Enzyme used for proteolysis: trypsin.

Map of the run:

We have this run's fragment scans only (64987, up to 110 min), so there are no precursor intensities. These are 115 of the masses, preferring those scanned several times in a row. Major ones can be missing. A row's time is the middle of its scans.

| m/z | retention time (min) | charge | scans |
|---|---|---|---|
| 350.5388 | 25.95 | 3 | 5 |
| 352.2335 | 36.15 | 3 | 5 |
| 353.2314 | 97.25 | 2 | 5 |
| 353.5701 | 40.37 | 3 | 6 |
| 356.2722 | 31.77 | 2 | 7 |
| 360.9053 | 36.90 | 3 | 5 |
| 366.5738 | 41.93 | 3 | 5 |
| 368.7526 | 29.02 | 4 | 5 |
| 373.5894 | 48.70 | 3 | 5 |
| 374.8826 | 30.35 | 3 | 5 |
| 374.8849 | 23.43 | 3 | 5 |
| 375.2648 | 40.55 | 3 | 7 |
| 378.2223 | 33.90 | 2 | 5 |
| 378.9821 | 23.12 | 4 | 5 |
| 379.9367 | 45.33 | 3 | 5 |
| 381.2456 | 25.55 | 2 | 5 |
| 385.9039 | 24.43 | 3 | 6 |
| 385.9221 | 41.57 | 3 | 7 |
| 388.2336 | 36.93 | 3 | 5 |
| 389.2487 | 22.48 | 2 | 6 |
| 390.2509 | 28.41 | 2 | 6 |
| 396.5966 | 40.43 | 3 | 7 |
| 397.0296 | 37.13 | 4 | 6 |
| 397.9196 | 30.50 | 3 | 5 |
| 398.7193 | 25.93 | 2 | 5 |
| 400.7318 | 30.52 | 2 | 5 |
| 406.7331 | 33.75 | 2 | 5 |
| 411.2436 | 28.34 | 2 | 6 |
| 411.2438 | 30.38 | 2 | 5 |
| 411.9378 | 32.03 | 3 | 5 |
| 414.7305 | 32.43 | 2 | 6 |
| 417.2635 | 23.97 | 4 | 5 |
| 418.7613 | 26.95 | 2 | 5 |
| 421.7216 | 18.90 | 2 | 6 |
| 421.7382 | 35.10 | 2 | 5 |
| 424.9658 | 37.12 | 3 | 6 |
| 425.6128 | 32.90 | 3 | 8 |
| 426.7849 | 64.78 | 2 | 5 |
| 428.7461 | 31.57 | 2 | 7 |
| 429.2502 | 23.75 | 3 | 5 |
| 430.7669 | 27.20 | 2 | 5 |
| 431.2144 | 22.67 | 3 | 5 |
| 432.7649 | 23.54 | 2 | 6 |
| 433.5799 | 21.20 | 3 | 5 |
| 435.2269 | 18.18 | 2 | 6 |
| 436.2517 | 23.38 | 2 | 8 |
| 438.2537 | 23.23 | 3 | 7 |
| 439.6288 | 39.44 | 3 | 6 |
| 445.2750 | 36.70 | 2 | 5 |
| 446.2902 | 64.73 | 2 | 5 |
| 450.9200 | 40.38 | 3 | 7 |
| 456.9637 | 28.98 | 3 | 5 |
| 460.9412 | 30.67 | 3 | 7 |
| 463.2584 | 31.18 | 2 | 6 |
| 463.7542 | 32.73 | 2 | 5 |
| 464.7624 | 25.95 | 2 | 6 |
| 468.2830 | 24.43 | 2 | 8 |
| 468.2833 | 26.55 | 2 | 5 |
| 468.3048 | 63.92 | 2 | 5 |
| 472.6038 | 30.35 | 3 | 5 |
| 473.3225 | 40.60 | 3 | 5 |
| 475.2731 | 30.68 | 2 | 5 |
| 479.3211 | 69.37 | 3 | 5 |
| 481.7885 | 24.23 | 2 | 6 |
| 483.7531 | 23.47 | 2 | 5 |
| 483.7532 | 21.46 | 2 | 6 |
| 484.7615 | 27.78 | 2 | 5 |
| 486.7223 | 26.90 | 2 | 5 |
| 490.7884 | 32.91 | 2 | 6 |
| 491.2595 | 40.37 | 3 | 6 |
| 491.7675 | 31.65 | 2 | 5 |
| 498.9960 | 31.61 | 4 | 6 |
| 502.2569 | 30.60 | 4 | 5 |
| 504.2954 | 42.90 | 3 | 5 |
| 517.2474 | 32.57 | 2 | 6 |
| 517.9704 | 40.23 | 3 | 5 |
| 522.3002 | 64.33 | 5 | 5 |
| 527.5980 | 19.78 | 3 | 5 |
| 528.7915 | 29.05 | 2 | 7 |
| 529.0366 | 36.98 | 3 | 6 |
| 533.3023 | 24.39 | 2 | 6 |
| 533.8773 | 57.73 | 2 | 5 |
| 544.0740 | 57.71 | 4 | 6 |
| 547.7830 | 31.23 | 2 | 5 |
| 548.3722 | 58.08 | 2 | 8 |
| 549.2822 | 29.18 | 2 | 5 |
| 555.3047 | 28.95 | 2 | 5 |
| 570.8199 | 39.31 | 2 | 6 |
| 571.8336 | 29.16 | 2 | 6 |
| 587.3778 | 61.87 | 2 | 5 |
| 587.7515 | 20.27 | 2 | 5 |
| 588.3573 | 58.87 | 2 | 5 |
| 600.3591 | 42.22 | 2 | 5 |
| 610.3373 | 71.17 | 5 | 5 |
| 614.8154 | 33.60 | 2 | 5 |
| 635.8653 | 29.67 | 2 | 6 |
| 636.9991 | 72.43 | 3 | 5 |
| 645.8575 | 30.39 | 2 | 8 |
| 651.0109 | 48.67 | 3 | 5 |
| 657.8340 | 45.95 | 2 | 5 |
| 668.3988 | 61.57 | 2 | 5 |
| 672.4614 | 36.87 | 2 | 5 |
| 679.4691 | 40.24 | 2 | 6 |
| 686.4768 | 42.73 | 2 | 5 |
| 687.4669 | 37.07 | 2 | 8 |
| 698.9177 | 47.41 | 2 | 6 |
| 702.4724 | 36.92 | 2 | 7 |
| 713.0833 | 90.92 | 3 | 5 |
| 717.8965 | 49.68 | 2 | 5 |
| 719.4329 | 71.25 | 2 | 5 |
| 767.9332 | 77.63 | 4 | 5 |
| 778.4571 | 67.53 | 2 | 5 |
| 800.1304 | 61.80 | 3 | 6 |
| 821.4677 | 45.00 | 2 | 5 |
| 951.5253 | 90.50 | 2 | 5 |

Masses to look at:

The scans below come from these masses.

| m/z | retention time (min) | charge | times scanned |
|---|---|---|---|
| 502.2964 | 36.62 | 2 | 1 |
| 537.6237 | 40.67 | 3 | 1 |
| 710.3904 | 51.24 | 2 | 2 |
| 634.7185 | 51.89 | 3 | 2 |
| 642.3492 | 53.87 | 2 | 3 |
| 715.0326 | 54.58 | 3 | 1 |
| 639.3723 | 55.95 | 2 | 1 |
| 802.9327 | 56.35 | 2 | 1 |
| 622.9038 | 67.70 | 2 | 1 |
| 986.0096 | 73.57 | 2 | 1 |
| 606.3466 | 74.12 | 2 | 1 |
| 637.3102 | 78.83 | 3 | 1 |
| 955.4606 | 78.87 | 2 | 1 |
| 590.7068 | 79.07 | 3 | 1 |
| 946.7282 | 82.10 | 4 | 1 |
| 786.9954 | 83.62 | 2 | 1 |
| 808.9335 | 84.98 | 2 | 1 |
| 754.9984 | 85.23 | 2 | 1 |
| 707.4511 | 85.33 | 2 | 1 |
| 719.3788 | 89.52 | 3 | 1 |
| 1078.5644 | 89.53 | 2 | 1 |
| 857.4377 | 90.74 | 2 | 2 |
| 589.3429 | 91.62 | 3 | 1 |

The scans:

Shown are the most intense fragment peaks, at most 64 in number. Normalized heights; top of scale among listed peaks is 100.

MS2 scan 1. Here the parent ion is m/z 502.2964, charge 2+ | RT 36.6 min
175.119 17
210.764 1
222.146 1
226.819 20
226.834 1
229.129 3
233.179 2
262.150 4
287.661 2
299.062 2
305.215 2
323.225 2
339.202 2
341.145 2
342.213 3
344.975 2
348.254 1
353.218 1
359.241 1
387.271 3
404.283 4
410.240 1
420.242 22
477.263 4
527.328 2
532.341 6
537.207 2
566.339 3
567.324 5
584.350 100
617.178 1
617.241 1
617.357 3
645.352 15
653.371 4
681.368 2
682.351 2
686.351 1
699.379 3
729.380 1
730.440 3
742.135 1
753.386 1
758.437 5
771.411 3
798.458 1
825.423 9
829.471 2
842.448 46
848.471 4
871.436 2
Fragment ions: no assignments
Proposed sequence: not identified

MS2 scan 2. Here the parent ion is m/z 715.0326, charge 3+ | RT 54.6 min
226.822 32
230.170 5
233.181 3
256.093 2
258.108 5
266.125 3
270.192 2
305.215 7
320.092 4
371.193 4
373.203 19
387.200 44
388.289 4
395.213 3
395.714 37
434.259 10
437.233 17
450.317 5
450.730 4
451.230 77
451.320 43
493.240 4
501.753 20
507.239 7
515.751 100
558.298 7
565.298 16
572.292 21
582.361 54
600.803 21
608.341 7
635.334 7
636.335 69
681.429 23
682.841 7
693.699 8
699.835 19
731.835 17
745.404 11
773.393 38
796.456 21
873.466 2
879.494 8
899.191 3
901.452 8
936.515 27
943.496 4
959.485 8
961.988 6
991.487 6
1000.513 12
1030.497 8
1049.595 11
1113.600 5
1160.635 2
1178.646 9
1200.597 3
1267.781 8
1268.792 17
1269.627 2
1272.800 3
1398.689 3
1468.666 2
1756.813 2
Fragment ions: {"451.320": "y_1", "582.361": "y_2", "681.429": "y_3", "796.456": "y_4", "943.496": "y_5", "1000.513": "y_6", "1113.600": "y_7", "434.259": "b_1", "565.298": "b_2", "636.335": "b_3", "773.393": "b_4", "387.200": "b_4^2", "901.452": "b_5", "451.230": "b_5^2", "1030.497": "b_6", "515.751": "b_6^2", "572.292": "b_7^2", "1200.597": "b_8", "600.803": "b_8^2", "731.835": "b_10^2", "879.494": "y_5-CH4SO", "936.515": "y_6-CH4SO", "1049.595": "y_7-CH4SO", "1178.646": "y_8-CH4SO", "507.239": "b_6-NH3^2", "608.341": "a_3", "745.404": "a_4", "693.699": "precursor-CH4SO^3", "258.108": "int(QE)", "266.125": "int(HQ)", "320.092": "int(GM[Oxidation]D)", "371.193": "int(QEL)", "305.215": "whole tag"}
Proposed sequence: [TMTpro]-EMAHQELGM[Oxidation]DVMK[TMTpro] - near certain, 99%

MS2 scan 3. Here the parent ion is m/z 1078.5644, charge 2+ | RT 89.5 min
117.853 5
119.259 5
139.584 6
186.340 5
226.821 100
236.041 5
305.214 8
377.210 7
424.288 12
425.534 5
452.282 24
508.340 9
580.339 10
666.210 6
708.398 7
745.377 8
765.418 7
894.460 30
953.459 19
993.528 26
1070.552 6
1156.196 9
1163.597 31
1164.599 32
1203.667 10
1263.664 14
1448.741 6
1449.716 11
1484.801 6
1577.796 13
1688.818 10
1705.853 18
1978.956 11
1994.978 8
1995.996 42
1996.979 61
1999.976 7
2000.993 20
Fragment ions: {"953.459": "y_8", "1163.597": "y_10", "452.282": "b_1", "580.339": "b_2", "708.398": "b_3", "765.418": "b_4", "894.460": "b_5", "993.528": "b_6", "1203.667": "b_8", "424.288": "a_1", "305.214": "whole tag", "1164.599": "y_10 M+1"}
Proposed sequence: [TMTpro]-FQQGEVPLPSFWGGFR - very likely, 90%

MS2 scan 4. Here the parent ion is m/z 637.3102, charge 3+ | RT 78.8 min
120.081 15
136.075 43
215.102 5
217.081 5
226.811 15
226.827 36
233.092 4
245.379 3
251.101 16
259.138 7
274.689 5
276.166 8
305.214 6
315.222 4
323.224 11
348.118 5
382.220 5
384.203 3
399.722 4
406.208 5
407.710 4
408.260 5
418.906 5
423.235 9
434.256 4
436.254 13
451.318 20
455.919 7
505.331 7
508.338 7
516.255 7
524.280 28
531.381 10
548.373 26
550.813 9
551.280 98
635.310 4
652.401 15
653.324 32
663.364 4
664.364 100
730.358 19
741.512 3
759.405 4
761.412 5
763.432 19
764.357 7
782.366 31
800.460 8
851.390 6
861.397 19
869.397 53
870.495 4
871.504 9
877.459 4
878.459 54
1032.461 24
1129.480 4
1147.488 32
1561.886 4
Fragment ions: {"276.166": "y_2", "423.235": "y_3", "524.280": "y_4", "653.324": "y_5", "782.366": "y_6", "869.397": "y_7", "1032.461": "y_8", "1147.488": "y_9", "436.254": "b_1", "551.280": "b_2", "664.364": "b_3", "763.432": "b_4", "878.459": "b_5", "259.138": "y_2-NH3", "406.208": "y_3-NH3", "635.310": "y_5-H2O", "764.357": "y_6-H2O", "851.390": "y_7-H2O", "1129.480": "y_9-H2O", "408.260": "a_1", "215.102": "int(VD)", "217.081": "int(SE)", "233.092": "int(YS-H2O)", "251.101": "int(YS)", "120.081": "immonium F", "136.075": "immonium Y", "305.214": "whole tag"}
Proposed sequence: [TMTpro]-MDLVDYSEETFTR - near certain, 99%

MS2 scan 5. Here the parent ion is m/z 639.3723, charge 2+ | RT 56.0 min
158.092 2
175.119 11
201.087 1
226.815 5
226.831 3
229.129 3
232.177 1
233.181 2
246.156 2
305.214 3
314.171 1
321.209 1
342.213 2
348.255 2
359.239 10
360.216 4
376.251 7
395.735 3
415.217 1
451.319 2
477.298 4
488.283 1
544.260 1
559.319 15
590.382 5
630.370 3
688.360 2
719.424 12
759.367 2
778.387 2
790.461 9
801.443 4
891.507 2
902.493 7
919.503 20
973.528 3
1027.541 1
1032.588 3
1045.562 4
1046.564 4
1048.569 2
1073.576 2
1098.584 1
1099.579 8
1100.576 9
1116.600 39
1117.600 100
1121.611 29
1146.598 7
Fragment ions: {"175.119": "y_1", "246.156": "y_2", "359.239": "y_3", "488.283": "y_4", "559.319": "y_5", "688.360": "y_6", "801.443": "y_7", "902.493": "y_8", "376.251": "b_1", "477.298": "b_2", "590.382": "b_3", "719.424": "b_4", "790.461": "b_5", "919.503": "b_6", "1032.588": "b_7", "158.092": "y_1-NH3", "229.129": "y_2-NH3", "342.213": "y_3-NH3", "348.255": "a_1", "891.507": "a_6", "630.370": "precursor-H2O^2", "314.171": "int(LEA)", "415.217": "int(TLEA)", "305.214": "whole tag"}
Proposed sequence: [TMTpro]-ATLEAEIAR - near certain, 99%

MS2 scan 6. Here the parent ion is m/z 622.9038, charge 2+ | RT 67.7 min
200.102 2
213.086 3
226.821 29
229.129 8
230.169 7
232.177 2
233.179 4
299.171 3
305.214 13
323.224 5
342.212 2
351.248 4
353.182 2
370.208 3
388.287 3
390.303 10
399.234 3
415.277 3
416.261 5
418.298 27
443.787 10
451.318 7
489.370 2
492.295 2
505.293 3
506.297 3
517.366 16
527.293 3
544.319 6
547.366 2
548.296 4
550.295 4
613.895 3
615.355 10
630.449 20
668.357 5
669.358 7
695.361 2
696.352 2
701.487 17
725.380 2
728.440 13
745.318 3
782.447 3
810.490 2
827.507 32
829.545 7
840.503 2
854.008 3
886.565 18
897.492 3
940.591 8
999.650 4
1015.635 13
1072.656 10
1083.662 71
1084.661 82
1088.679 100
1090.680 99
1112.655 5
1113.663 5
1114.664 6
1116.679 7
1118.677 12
Fragment ions: {"416.261": "y_4", "544.319": "y_5", "615.355": "y_6", "728.440": "y_7", "827.507": "y_8", "418.298": "b_1", "517.366": "b_2", "630.449": "b_3", "701.487": "b_4", "829.545": "b_5", "886.565": "b_6", "999.650": "b_7", "229.129": "y_2-NH3", "342.212": "y_3-NH3", "399.234": "y_4-NH3", "527.293": "y_5-NH3", "390.303": "a_1", "489.370": "a_2", "613.895": "precursor-H2O^2", "299.171": "int(QGL)", "370.208": "int(LAQG)", "305.214": "whole tag"}
Proposed sequence: [TMTpro]-IVLAQGLAR - near certain, 99%

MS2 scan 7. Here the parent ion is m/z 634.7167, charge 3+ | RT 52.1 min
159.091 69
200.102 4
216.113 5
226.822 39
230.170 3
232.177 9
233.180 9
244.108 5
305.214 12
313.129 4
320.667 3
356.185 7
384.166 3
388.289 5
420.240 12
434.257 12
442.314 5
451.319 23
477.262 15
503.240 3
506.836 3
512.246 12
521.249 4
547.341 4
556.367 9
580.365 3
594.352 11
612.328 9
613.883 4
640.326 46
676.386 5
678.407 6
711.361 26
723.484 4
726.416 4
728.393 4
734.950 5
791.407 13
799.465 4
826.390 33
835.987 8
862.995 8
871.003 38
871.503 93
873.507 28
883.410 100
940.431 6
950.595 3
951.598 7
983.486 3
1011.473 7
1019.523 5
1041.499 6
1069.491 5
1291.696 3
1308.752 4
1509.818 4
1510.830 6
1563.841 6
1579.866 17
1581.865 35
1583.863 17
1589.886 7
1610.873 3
Fragment ions: {"451.319": "y_1", "442.314": "y_2^2", "506.836": "y_3^2", "556.367": "y_4^2", "613.883": "y_5^2", "678.407": "y_6^2", "734.950": "y_7^2", "434.257": "b_1", "547.341": "b_2", "676.386": "b_3", "791.407": "b_4", "1019.523": "b_6", "726.416": "b_7^2", "305.214": "whole tag"}
Proposed sequence: [TMTpro]-EIQ[Deamidated]DVEK[TMTpro]K[TMTpro] - very likely, 90%

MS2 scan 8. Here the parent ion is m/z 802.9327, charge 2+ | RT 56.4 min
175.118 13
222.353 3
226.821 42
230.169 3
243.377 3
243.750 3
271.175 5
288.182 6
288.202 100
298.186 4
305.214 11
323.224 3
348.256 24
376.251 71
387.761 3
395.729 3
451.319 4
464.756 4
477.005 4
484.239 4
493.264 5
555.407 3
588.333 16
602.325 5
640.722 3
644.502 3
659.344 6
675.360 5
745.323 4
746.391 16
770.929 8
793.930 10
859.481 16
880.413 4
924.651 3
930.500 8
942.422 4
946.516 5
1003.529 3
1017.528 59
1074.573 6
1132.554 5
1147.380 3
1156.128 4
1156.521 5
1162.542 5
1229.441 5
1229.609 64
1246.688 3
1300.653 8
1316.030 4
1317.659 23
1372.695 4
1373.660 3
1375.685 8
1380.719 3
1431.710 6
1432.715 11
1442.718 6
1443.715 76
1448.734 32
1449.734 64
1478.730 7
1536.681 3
Fragment ions: {"175.118": "y_1", "288.202": "y_2", "602.325": "y_6", "659.344": "y_7", "930.500": "y_10", "1017.528": "y_11", "1132.554": "y_12", "1229.609": "y_13", "376.251": "b_1", "588.333": "b_3", "675.360": "b_4", "746.391": "b_5", "859.481": "b_6", "946.516": "b_7", "1003.529": "b_8", "1074.573": "b_9", "1317.659": "b_12", "271.175": "y_2-NH3", "348.256": "a_1", "793.930": "precursor-H2O^2", "484.239": "int(PDSAL)", "305.214": "whole tag"}
Proposed sequence: [TMTpro]-APDSALSGAAGDLR - near certain, 99%

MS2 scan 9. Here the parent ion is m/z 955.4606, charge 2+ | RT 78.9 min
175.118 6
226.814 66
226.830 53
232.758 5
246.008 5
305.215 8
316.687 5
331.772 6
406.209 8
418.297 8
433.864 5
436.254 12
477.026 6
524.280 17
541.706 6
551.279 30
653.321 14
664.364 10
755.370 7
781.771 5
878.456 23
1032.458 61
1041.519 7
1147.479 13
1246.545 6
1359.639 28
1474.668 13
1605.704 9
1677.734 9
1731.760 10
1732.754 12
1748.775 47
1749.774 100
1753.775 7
Same neutral mass as scan 4, in a different charge state and at about the same time. The peaks in common include scan 4's b_1, b_2, b_3, b_5, y_4, y_5, y_8 and y_9.
Fragment ions: {"175.118": "y_1", "524.280": "y_4", "653.321": "y_5", "1032.458": "y_8", "1147.479": "y_9", "1246.545": "y_10", "1359.639": "y_11", "1474.668": "y_12", "436.254": "b_1", "551.279": "b_2", "664.364": "b_3", "878.456": "b_5", "1041.519": "b_6", "406.209": "y_3-NH3", "305.215": "whole tag"}
Proposed sequence: [TMTpro]-MDLVDYSEETFTR - near certain, 99%

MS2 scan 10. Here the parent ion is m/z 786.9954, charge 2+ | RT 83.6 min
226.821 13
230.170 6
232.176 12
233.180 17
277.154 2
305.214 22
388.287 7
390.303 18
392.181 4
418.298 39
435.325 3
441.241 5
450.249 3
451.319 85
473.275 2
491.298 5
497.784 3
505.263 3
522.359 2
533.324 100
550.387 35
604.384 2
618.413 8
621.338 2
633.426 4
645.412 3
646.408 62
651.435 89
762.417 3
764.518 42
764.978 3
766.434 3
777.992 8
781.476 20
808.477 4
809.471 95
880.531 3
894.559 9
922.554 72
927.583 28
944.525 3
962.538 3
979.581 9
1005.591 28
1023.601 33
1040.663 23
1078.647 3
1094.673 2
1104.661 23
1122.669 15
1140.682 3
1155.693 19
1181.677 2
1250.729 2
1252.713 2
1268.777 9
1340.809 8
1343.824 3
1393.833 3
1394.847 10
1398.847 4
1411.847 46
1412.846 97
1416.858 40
Fragment ions: {"451.319": "y_1", "550.387": "y_2", "651.435": "y_3", "764.518": "y_4", "927.583": "y_5", "1040.663": "y_6", "1155.693": "y_7", "418.298": "b_1", "533.324": "b_2", "646.408": "b_3", "809.471": "b_4", "922.554": "b_5", "1023.601": "b_6", "1122.669": "b_7", "633.426": "y_3-H2O", "1005.591": "b_6-H2O", "1104.661": "b_7-H2O", "390.303": "a_1", "618.413": "a_3", "781.476": "a_4", "894.559": "a_5", "1094.673": "a_7", "777.992": "precursor-H2O^2", "277.154": "int(LY)", "392.181": "int(DLY)", "505.263": "int(DLYI)", "305.214": "whole tag"}
Proposed sequence: [TMTpro]-LDLYITVK[TMTpro] - near certain, 99%

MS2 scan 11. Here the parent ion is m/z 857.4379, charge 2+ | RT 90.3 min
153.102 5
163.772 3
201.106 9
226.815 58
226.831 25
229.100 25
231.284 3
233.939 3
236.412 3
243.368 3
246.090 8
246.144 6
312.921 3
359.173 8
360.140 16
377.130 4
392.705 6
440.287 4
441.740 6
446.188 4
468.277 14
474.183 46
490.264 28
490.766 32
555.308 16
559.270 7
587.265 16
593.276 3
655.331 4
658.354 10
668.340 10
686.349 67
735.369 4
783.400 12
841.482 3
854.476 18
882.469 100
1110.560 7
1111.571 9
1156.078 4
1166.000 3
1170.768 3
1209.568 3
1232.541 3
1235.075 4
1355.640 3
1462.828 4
Fragment ions: {"246.144": "y_2", "468.277": "b_1", "555.308": "b_2", "686.349": "b_3", "783.400": "b_4", "882.469": "b_5", "1110.560": "b_7", "1355.640": "b_9", "668.340": "b_3-H2O", "658.354": "a_3", "854.476": "a_5", "359.173": "int(MNI)", "360.140": "int(PMM)", "377.130": "int(MMN)", "474.183": "int(PMMN)", "587.265": "int(PMMNI)", "1111.571": "b_7 M+1"}
Proposed sequence: [TMTpro]-YSMPVPMMNIIN - near certain, 99%

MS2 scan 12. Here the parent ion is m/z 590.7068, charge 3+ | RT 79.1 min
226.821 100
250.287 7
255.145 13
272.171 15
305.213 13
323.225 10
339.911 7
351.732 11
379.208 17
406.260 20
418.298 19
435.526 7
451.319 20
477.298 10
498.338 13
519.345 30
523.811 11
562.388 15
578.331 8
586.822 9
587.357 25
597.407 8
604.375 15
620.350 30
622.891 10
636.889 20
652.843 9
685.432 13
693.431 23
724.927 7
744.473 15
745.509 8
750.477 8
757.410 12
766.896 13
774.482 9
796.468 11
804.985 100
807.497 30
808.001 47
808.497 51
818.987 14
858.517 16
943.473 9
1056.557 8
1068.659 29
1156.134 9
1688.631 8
Fragment ions: {"272.171": "y_2", "498.338": "y_4", "597.407": "y_5", "744.473": "y_6", "858.517": "y_7", "1068.659": "y_9", "418.298": "b_1", "351.732": "b_3^2", "587.357": "b_7^2", "636.889": "b_8^2", "693.431": "b_9^2", "255.145": "y_2-NH3", "685.432": "b_3-NH3", "305.213": "whole tag"}
Proposed sequence: [TMTpro]-IQRPINFVLLPR - near certain, 99%

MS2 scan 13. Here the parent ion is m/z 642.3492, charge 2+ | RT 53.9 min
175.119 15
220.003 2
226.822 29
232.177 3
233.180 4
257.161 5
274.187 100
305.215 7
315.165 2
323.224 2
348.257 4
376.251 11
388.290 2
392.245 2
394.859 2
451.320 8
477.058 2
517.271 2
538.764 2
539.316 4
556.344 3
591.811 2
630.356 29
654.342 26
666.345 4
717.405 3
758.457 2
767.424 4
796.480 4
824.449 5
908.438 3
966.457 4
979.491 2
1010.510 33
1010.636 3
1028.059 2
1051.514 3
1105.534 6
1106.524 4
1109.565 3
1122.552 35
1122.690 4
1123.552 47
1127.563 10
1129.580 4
Fragment ions: {"175.119": "y_1", "274.187": "y_2", "517.271": "y_5", "630.356": "y_6", "908.438": "y_8", "376.251": "b_1", "539.316": "b_2", "654.342": "b_3", "767.424": "b_4", "824.449": "b_5", "1010.510": "b_7", "257.161": "y_2-NH3", "348.257": "a_1", "305.215": "whole tag"}
Proposed sequence: [TMTpro]-AYDLGADVR - near certain, 99%

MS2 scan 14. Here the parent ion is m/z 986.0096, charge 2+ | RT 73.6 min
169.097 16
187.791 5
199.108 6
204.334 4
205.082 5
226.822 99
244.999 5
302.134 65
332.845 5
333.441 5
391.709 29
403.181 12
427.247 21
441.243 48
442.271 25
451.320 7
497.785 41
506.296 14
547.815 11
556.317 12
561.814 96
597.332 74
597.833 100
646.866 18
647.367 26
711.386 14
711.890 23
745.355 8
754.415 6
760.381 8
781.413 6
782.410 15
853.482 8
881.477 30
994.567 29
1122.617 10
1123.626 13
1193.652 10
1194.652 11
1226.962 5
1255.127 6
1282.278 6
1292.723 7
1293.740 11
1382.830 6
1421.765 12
Fragment ions: {"205.082": "y_2", "302.134": "y_3", "403.181": "y_4", "442.271": "b_1", "556.317": "b_3", "782.410": "b_5", "881.477": "b_6", "994.567": "b_7", "1122.617": "b_8", "561.814": "b_8^2", "1193.652": "b_9", "597.332": "b_9^2", "1292.723": "b_10", "646.866": "b_10^2", "1421.765": "b_11", "711.386": "b_11^2", "754.415": "a_5", "853.482": "a_6", "169.097": "int(PA)", "199.108": "int(TP)", "597.833": "b_9^2 M+1", "647.367": "b_10^2 M+1", "711.890": "b_11^2 M+1", "1123.626": "b_8 M+1", "1194.652": "b_9 M+1"}
Proposed sequence: [TMTpro]-HGGPEVLQAVEFTPAD - near certain, 99%

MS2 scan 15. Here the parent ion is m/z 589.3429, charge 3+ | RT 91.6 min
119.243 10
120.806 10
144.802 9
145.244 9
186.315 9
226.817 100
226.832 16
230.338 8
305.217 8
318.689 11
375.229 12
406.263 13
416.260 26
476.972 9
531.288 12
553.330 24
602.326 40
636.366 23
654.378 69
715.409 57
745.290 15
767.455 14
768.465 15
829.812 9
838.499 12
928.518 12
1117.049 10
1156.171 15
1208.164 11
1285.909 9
Fragment ions: {"416.260": "y_3", "531.288": "y_4", "602.326": "y_5", "715.409": "y_6", "928.518": "y_8", "406.263": "b_1", "553.330": "b_2", "654.378": "b_3", "767.455": "b_4", "838.499": "b_5", "636.366": "b_3-H2O"}
Proposed sequence: [TMTpro]-TFTIANVIADLQR - near certain, 99%

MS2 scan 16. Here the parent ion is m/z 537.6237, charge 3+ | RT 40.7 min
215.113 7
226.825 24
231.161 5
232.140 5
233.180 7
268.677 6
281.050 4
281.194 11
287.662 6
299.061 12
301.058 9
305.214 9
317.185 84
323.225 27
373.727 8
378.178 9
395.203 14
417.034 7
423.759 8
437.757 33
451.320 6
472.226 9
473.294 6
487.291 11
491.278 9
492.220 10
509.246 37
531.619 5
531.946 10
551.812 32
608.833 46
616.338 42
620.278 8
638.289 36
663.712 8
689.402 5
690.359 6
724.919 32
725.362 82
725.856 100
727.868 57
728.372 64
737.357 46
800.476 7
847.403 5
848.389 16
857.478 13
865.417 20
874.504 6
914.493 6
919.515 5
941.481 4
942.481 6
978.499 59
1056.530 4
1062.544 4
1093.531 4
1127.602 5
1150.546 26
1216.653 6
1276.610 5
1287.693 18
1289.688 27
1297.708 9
Fragment ions: {"232.140": "y_2", "395.203": "y_3", "509.246": "y_4", "638.289": "y_5", "737.357": "y_6", "865.417": "y_7", "978.499": "y_8", "1093.531": "y_9", "1150.546": "y_10", "231.161": "b_1^2", "317.185": "b_3^2", "373.727": "b_4^2", "874.504": "b_5", "437.757": "b_5^2", "487.291": "b_6^2", "551.812": "b_7^2", "1216.653": "b_8", "608.833": "b_8^2", "690.359": "b_9^2", "215.113": "y_2-NH3", "378.178": "y_3-NH3", "492.220": "y_4-NH3", "620.278": "y_5-H2O", "847.403": "y_7-H2O", "848.389": "y_7-NH3", "616.338": "b_3-NH3", "857.478": "b_5-NH3", "531.619": "precursor-H2O^3", "531.946": "precursor-NH3^3", "305.214": "whole tag"}
Proposed sequence: [TMTpro]-RGDLQVENYGR - near certain, 99%

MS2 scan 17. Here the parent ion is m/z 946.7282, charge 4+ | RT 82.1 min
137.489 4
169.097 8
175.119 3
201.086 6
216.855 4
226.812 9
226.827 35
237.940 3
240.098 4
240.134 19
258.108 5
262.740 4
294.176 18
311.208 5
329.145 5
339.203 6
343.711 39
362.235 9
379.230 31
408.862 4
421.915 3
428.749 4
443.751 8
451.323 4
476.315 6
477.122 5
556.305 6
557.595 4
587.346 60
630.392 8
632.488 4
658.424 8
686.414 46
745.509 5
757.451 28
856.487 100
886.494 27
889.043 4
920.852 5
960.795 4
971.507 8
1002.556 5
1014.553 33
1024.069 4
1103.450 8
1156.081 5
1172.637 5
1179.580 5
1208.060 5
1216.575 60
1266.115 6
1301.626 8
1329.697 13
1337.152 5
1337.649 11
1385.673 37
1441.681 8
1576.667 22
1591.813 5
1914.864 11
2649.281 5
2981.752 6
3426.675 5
Fragment ions: {"175.119": "y_1", "630.392": "y_5", "856.487": "y_7", "428.749": "y_7^2", "971.507": "y_8", "1329.697": "y_12", "1216.575": "y_21^2", "1266.115": "y_22^2", "1301.626": "y_23^2", "1337.152": "y_24^2", "1385.673": "y_25^2", "362.235": "b_1", "587.346": "b_3", "686.414": "b_4", "757.451": "b_5", "886.494": "b_6", "1014.553": "b_7", "1208.060": "y_21-NH3^2", "658.424": "a_4", "169.097": "int(PA)", "201.086": "int(AE)", "240.098": "int(EQ-H2O)", "240.134": "int(PAA)", "258.108": "int(EQ)", "329.145": "int(AEQ)", "339.203": "int(PAAV)", "1337.649": "y_24^2 M+1"}
Proposed sequence: [TMTpro]-GPQVAEQPAAVPGNWRDDFDASSLDPELQTLR - near certain, 99%

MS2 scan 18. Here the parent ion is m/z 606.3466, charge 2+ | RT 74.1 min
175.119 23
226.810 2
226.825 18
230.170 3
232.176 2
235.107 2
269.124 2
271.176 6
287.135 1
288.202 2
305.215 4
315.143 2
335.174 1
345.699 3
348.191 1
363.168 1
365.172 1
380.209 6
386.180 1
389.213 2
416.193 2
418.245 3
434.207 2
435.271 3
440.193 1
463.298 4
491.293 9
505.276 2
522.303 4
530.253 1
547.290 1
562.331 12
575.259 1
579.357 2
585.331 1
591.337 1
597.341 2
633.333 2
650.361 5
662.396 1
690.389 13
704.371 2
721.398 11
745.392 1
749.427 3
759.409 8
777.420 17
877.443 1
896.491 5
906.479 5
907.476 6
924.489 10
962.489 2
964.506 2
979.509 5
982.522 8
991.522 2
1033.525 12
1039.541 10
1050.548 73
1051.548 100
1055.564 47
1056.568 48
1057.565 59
Fragment ions: {"175.119": "y_1", "288.202": "y_2", "435.271": "y_3", "522.303": "y_4", "650.361": "y_5", "721.398": "y_6", "491.293": "b_1", "562.331": "b_2", "690.389": "b_3", "777.420": "b_4", "924.489": "b_5", "271.176": "y_2-NH3", "418.245": "y_3-NH3", "505.276": "y_4-NH3", "633.333": "y_5-NH3", "704.371": "y_6-NH3", "759.409": "b_4-H2O", "906.479": "b_5-H2O", "463.298": "a_1", "662.396": "a_3", "749.427": "a_4", "896.491": "a_5", "597.341": "precursor-H2O^2", "269.124": "int(AQS-H2O)", "287.135": "int(AQS)", "348.191": "int(SFL)", "363.168": "int(QSF)", "434.207": "int(AQSF)", "305.215": "whole tag"}
Proposed sequence: [TMTpro]-WAQSFLR - near certain, 99%

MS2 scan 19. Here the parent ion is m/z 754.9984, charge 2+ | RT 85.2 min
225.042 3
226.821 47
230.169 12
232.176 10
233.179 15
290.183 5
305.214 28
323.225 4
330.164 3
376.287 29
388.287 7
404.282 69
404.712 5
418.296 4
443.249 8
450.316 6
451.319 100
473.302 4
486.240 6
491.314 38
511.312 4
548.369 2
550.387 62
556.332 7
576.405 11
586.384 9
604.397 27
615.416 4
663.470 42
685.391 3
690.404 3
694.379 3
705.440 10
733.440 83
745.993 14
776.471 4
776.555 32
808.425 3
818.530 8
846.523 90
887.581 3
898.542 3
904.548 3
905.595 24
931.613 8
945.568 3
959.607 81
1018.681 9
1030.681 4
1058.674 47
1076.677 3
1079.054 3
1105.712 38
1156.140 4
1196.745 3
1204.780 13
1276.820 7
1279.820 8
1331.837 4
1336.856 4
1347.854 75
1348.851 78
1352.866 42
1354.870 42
Fragment ions: {"451.319": "y_1", "550.387": "y_2", "663.470": "y_3", "776.555": "y_4", "905.595": "y_5", "1018.681": "y_6", "1105.712": "y_7", "404.282": "b_1", "491.314": "b_2", "604.397": "b_3", "733.440": "b_4", "846.523": "b_5", "959.607": "b_6", "1058.674": "b_7", "887.581": "y_5-H2O", "473.302": "b_2-H2O", "586.384": "b_3-H2O", "376.287": "a_1", "576.405": "a_3", "705.440": "a_4", "818.530": "a_5", "931.613": "a_6", "1030.681": "a_7", "745.993": "precursor-H2O^2", "330.164": "int(SLE)", "443.249": "int(SLEL)", "305.214": "whole tag"}
Proposed sequence: [TMTpro]-VSLELLVK[TMTpro] - likely, 65%; else [TMTpro]-VSLELIVK[TMTpro] - long shot, 30%

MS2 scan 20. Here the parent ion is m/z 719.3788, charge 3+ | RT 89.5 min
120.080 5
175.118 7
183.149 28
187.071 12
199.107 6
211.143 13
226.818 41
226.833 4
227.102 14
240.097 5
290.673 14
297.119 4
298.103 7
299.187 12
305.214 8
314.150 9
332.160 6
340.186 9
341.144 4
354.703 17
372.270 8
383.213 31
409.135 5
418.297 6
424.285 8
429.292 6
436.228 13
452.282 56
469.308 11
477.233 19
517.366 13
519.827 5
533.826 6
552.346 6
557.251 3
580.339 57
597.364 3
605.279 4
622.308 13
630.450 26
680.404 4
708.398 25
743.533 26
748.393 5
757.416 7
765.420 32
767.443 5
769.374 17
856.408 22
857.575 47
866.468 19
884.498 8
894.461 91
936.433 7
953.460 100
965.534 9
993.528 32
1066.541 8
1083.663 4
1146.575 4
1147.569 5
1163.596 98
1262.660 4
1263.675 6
The same neutral mass as scan 3, at another charge and at about the same time. The peaks in common include scan 3's b_1, b_2, b_3, b_4, b_5, b_6, y_8 and y_10.
Fragment ions: {"175.118": "y_1", "436.228": "y_4", "622.308": "y_5", "769.374": "y_6", "856.408": "y_7", "953.460": "y_8", "477.233": "y_8^2", "1066.541": "y_9", "1163.596": "y_10", "1262.660": "y_11", "452.282": "b_1", "580.339": "b_2", "708.398": "b_3", "765.420": "b_4", "894.461": "b_5", "993.528": "b_6", "605.279": "y_5-NH3", "936.433": "y_8-NH3", "1146.575": "y_10-NH3", "748.393": "b_4-NH3", "424.285": "a_1", "552.346": "a_2", "680.404": "a_3", "866.468": "a_5", "965.534": "a_6", "183.149": "int(PL-CO)", "187.071": "int(GE)", "211.143": "int(PL)", "314.150": "int(PSF-H2O)", "332.160": "int(PSF)", "120.080": "immonium F", "305.214": "whole tag", "1147.569": "y_10-NH3 M+1"}
Proposed sequence: [TMTpro]-FQQGEVPLPSFWGGFR - near certain, 99%

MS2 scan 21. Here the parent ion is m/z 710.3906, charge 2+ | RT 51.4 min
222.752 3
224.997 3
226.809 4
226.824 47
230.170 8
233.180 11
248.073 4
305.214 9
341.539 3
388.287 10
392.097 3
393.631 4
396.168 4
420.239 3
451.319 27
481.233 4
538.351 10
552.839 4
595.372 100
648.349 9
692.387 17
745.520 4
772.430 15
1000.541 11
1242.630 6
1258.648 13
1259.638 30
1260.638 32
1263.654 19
Fragment ions: no assignments
Proposed sequence: not identified

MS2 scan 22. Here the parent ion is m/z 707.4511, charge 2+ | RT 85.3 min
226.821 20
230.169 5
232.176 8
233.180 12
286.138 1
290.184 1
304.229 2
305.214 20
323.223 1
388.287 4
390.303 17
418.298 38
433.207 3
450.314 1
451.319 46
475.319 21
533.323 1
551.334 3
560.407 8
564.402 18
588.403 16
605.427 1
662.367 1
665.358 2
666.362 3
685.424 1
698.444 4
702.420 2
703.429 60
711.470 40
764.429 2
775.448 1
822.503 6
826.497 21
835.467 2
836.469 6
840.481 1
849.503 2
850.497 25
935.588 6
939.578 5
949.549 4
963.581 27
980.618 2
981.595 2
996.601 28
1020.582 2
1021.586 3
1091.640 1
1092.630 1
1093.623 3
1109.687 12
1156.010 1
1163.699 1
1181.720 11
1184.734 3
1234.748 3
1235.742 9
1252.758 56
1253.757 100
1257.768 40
Fragment ions: {"451.319": "y_1", "564.402": "y_2", "711.470": "y_3", "826.497": "y_4", "939.578": "y_5", "996.601": "y_6", "418.298": "b_1", "475.319": "b_2", "588.403": "b_3", "703.429": "b_4", "850.497": "b_5", "963.581": "b_6", "685.424": "b_4-H2O", "390.303": "a_1", "560.407": "a_3", "822.503": "a_5", "935.588": "a_6", "698.444": "precursor-H2O^2", "286.138": "int(GID)", "433.207": "int(GIDF)", "305.214": "whole tag"}
Proposed sequence: [TMTpro]-LGIDFLK[TMTpro] - likely, 75%; else [TMTpro]-LGLDFIK[TMTpro] - long shot, 20%

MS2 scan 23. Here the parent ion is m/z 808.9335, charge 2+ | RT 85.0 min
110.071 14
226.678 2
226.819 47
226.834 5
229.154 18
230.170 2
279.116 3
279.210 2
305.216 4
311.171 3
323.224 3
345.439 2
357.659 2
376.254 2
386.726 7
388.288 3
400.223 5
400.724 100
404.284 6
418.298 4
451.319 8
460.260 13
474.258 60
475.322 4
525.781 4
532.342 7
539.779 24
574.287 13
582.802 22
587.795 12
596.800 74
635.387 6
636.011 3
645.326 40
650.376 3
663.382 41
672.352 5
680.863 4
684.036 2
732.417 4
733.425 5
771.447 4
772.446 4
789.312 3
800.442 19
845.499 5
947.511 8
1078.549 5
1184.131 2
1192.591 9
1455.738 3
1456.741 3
Fragment ions: {"229.154": "y_2", "404.284": "b_1", "475.322": "b_2", "532.342": "b_3", "663.382": "b_4", "800.442": "b_5", "947.511": "b_6", "474.258": "b_6^2", "1078.549": "b_7", "539.779": "b_7^2", "1192.591": "b_8", "596.800": "b_8^2", "645.326": "b_9^2", "587.795": "b_8-H2O^2", "635.387": "a_4", "772.446": "a_5", "279.116": "int(FM)", "311.171": "int(NPV)", "110.071": "immonium H", "305.216": "whole tag"}
Proposed sequence: [TMTpro]-VAGMHFMNPVPL - near certain, 99%

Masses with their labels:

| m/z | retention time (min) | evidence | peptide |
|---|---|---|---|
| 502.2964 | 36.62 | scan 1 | unknown |
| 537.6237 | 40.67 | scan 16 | [TMTpro]-RGDLQVENYGR |
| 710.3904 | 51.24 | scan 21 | unknown |
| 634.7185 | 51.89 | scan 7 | [TMTpro]-EIQ[Deamidated]DVEK[TMTpro]K[TMTpro] |
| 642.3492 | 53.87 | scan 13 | [TMTpro]-AYDLGADVR |
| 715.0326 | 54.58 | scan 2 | [TMTpro]-EMAHQELGM[Oxidation]DVMK[TMTpro] |
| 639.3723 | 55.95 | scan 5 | [TMTpro]-ATLEAEIAR |
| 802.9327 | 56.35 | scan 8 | [TMTpro]-APDSALSGAAGDLR |
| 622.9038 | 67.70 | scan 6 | [TMTpro]-IVLAQGLAR |
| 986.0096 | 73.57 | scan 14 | [TMTpro]-HGGPEVLQAVEFTPAD |
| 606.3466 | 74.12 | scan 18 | [TMTpro]-WAQSFLR |
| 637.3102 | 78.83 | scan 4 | [TMTpro]-MDLVDYSEETFTR |
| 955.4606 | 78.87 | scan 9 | [TMTpro]-MDLVDYSEETFTR |
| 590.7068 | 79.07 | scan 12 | [TMTpro]-IQRPINFVLLPR |
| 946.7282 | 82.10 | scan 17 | [TMTpro]-GPQVAEQPAAVPGNWRDDFDASSLDPELQTLR |
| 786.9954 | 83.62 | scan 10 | [TMTpro]-LDLYITVK[TMTpro] |
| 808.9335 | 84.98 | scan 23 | [TMTpro]-VAGMHFMNPVPL |
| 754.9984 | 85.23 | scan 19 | [TMTpro]-VSLELLVK[TMTpro] (I or L uncertain) |
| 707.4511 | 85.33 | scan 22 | [TMTpro]-LGIDFLK[TMTpro] (I or L uncertain) |
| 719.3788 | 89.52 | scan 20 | [TMTpro]-FQQGEVPLPSFWGGFR |
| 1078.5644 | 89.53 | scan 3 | [TMTpro]-FQQGEVPLPSFWGGFR |
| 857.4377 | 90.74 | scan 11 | [TMTpro]-YSMPVPMMNIIN |
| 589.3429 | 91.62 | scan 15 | [TMTpro]-TFTIANVIADLQR |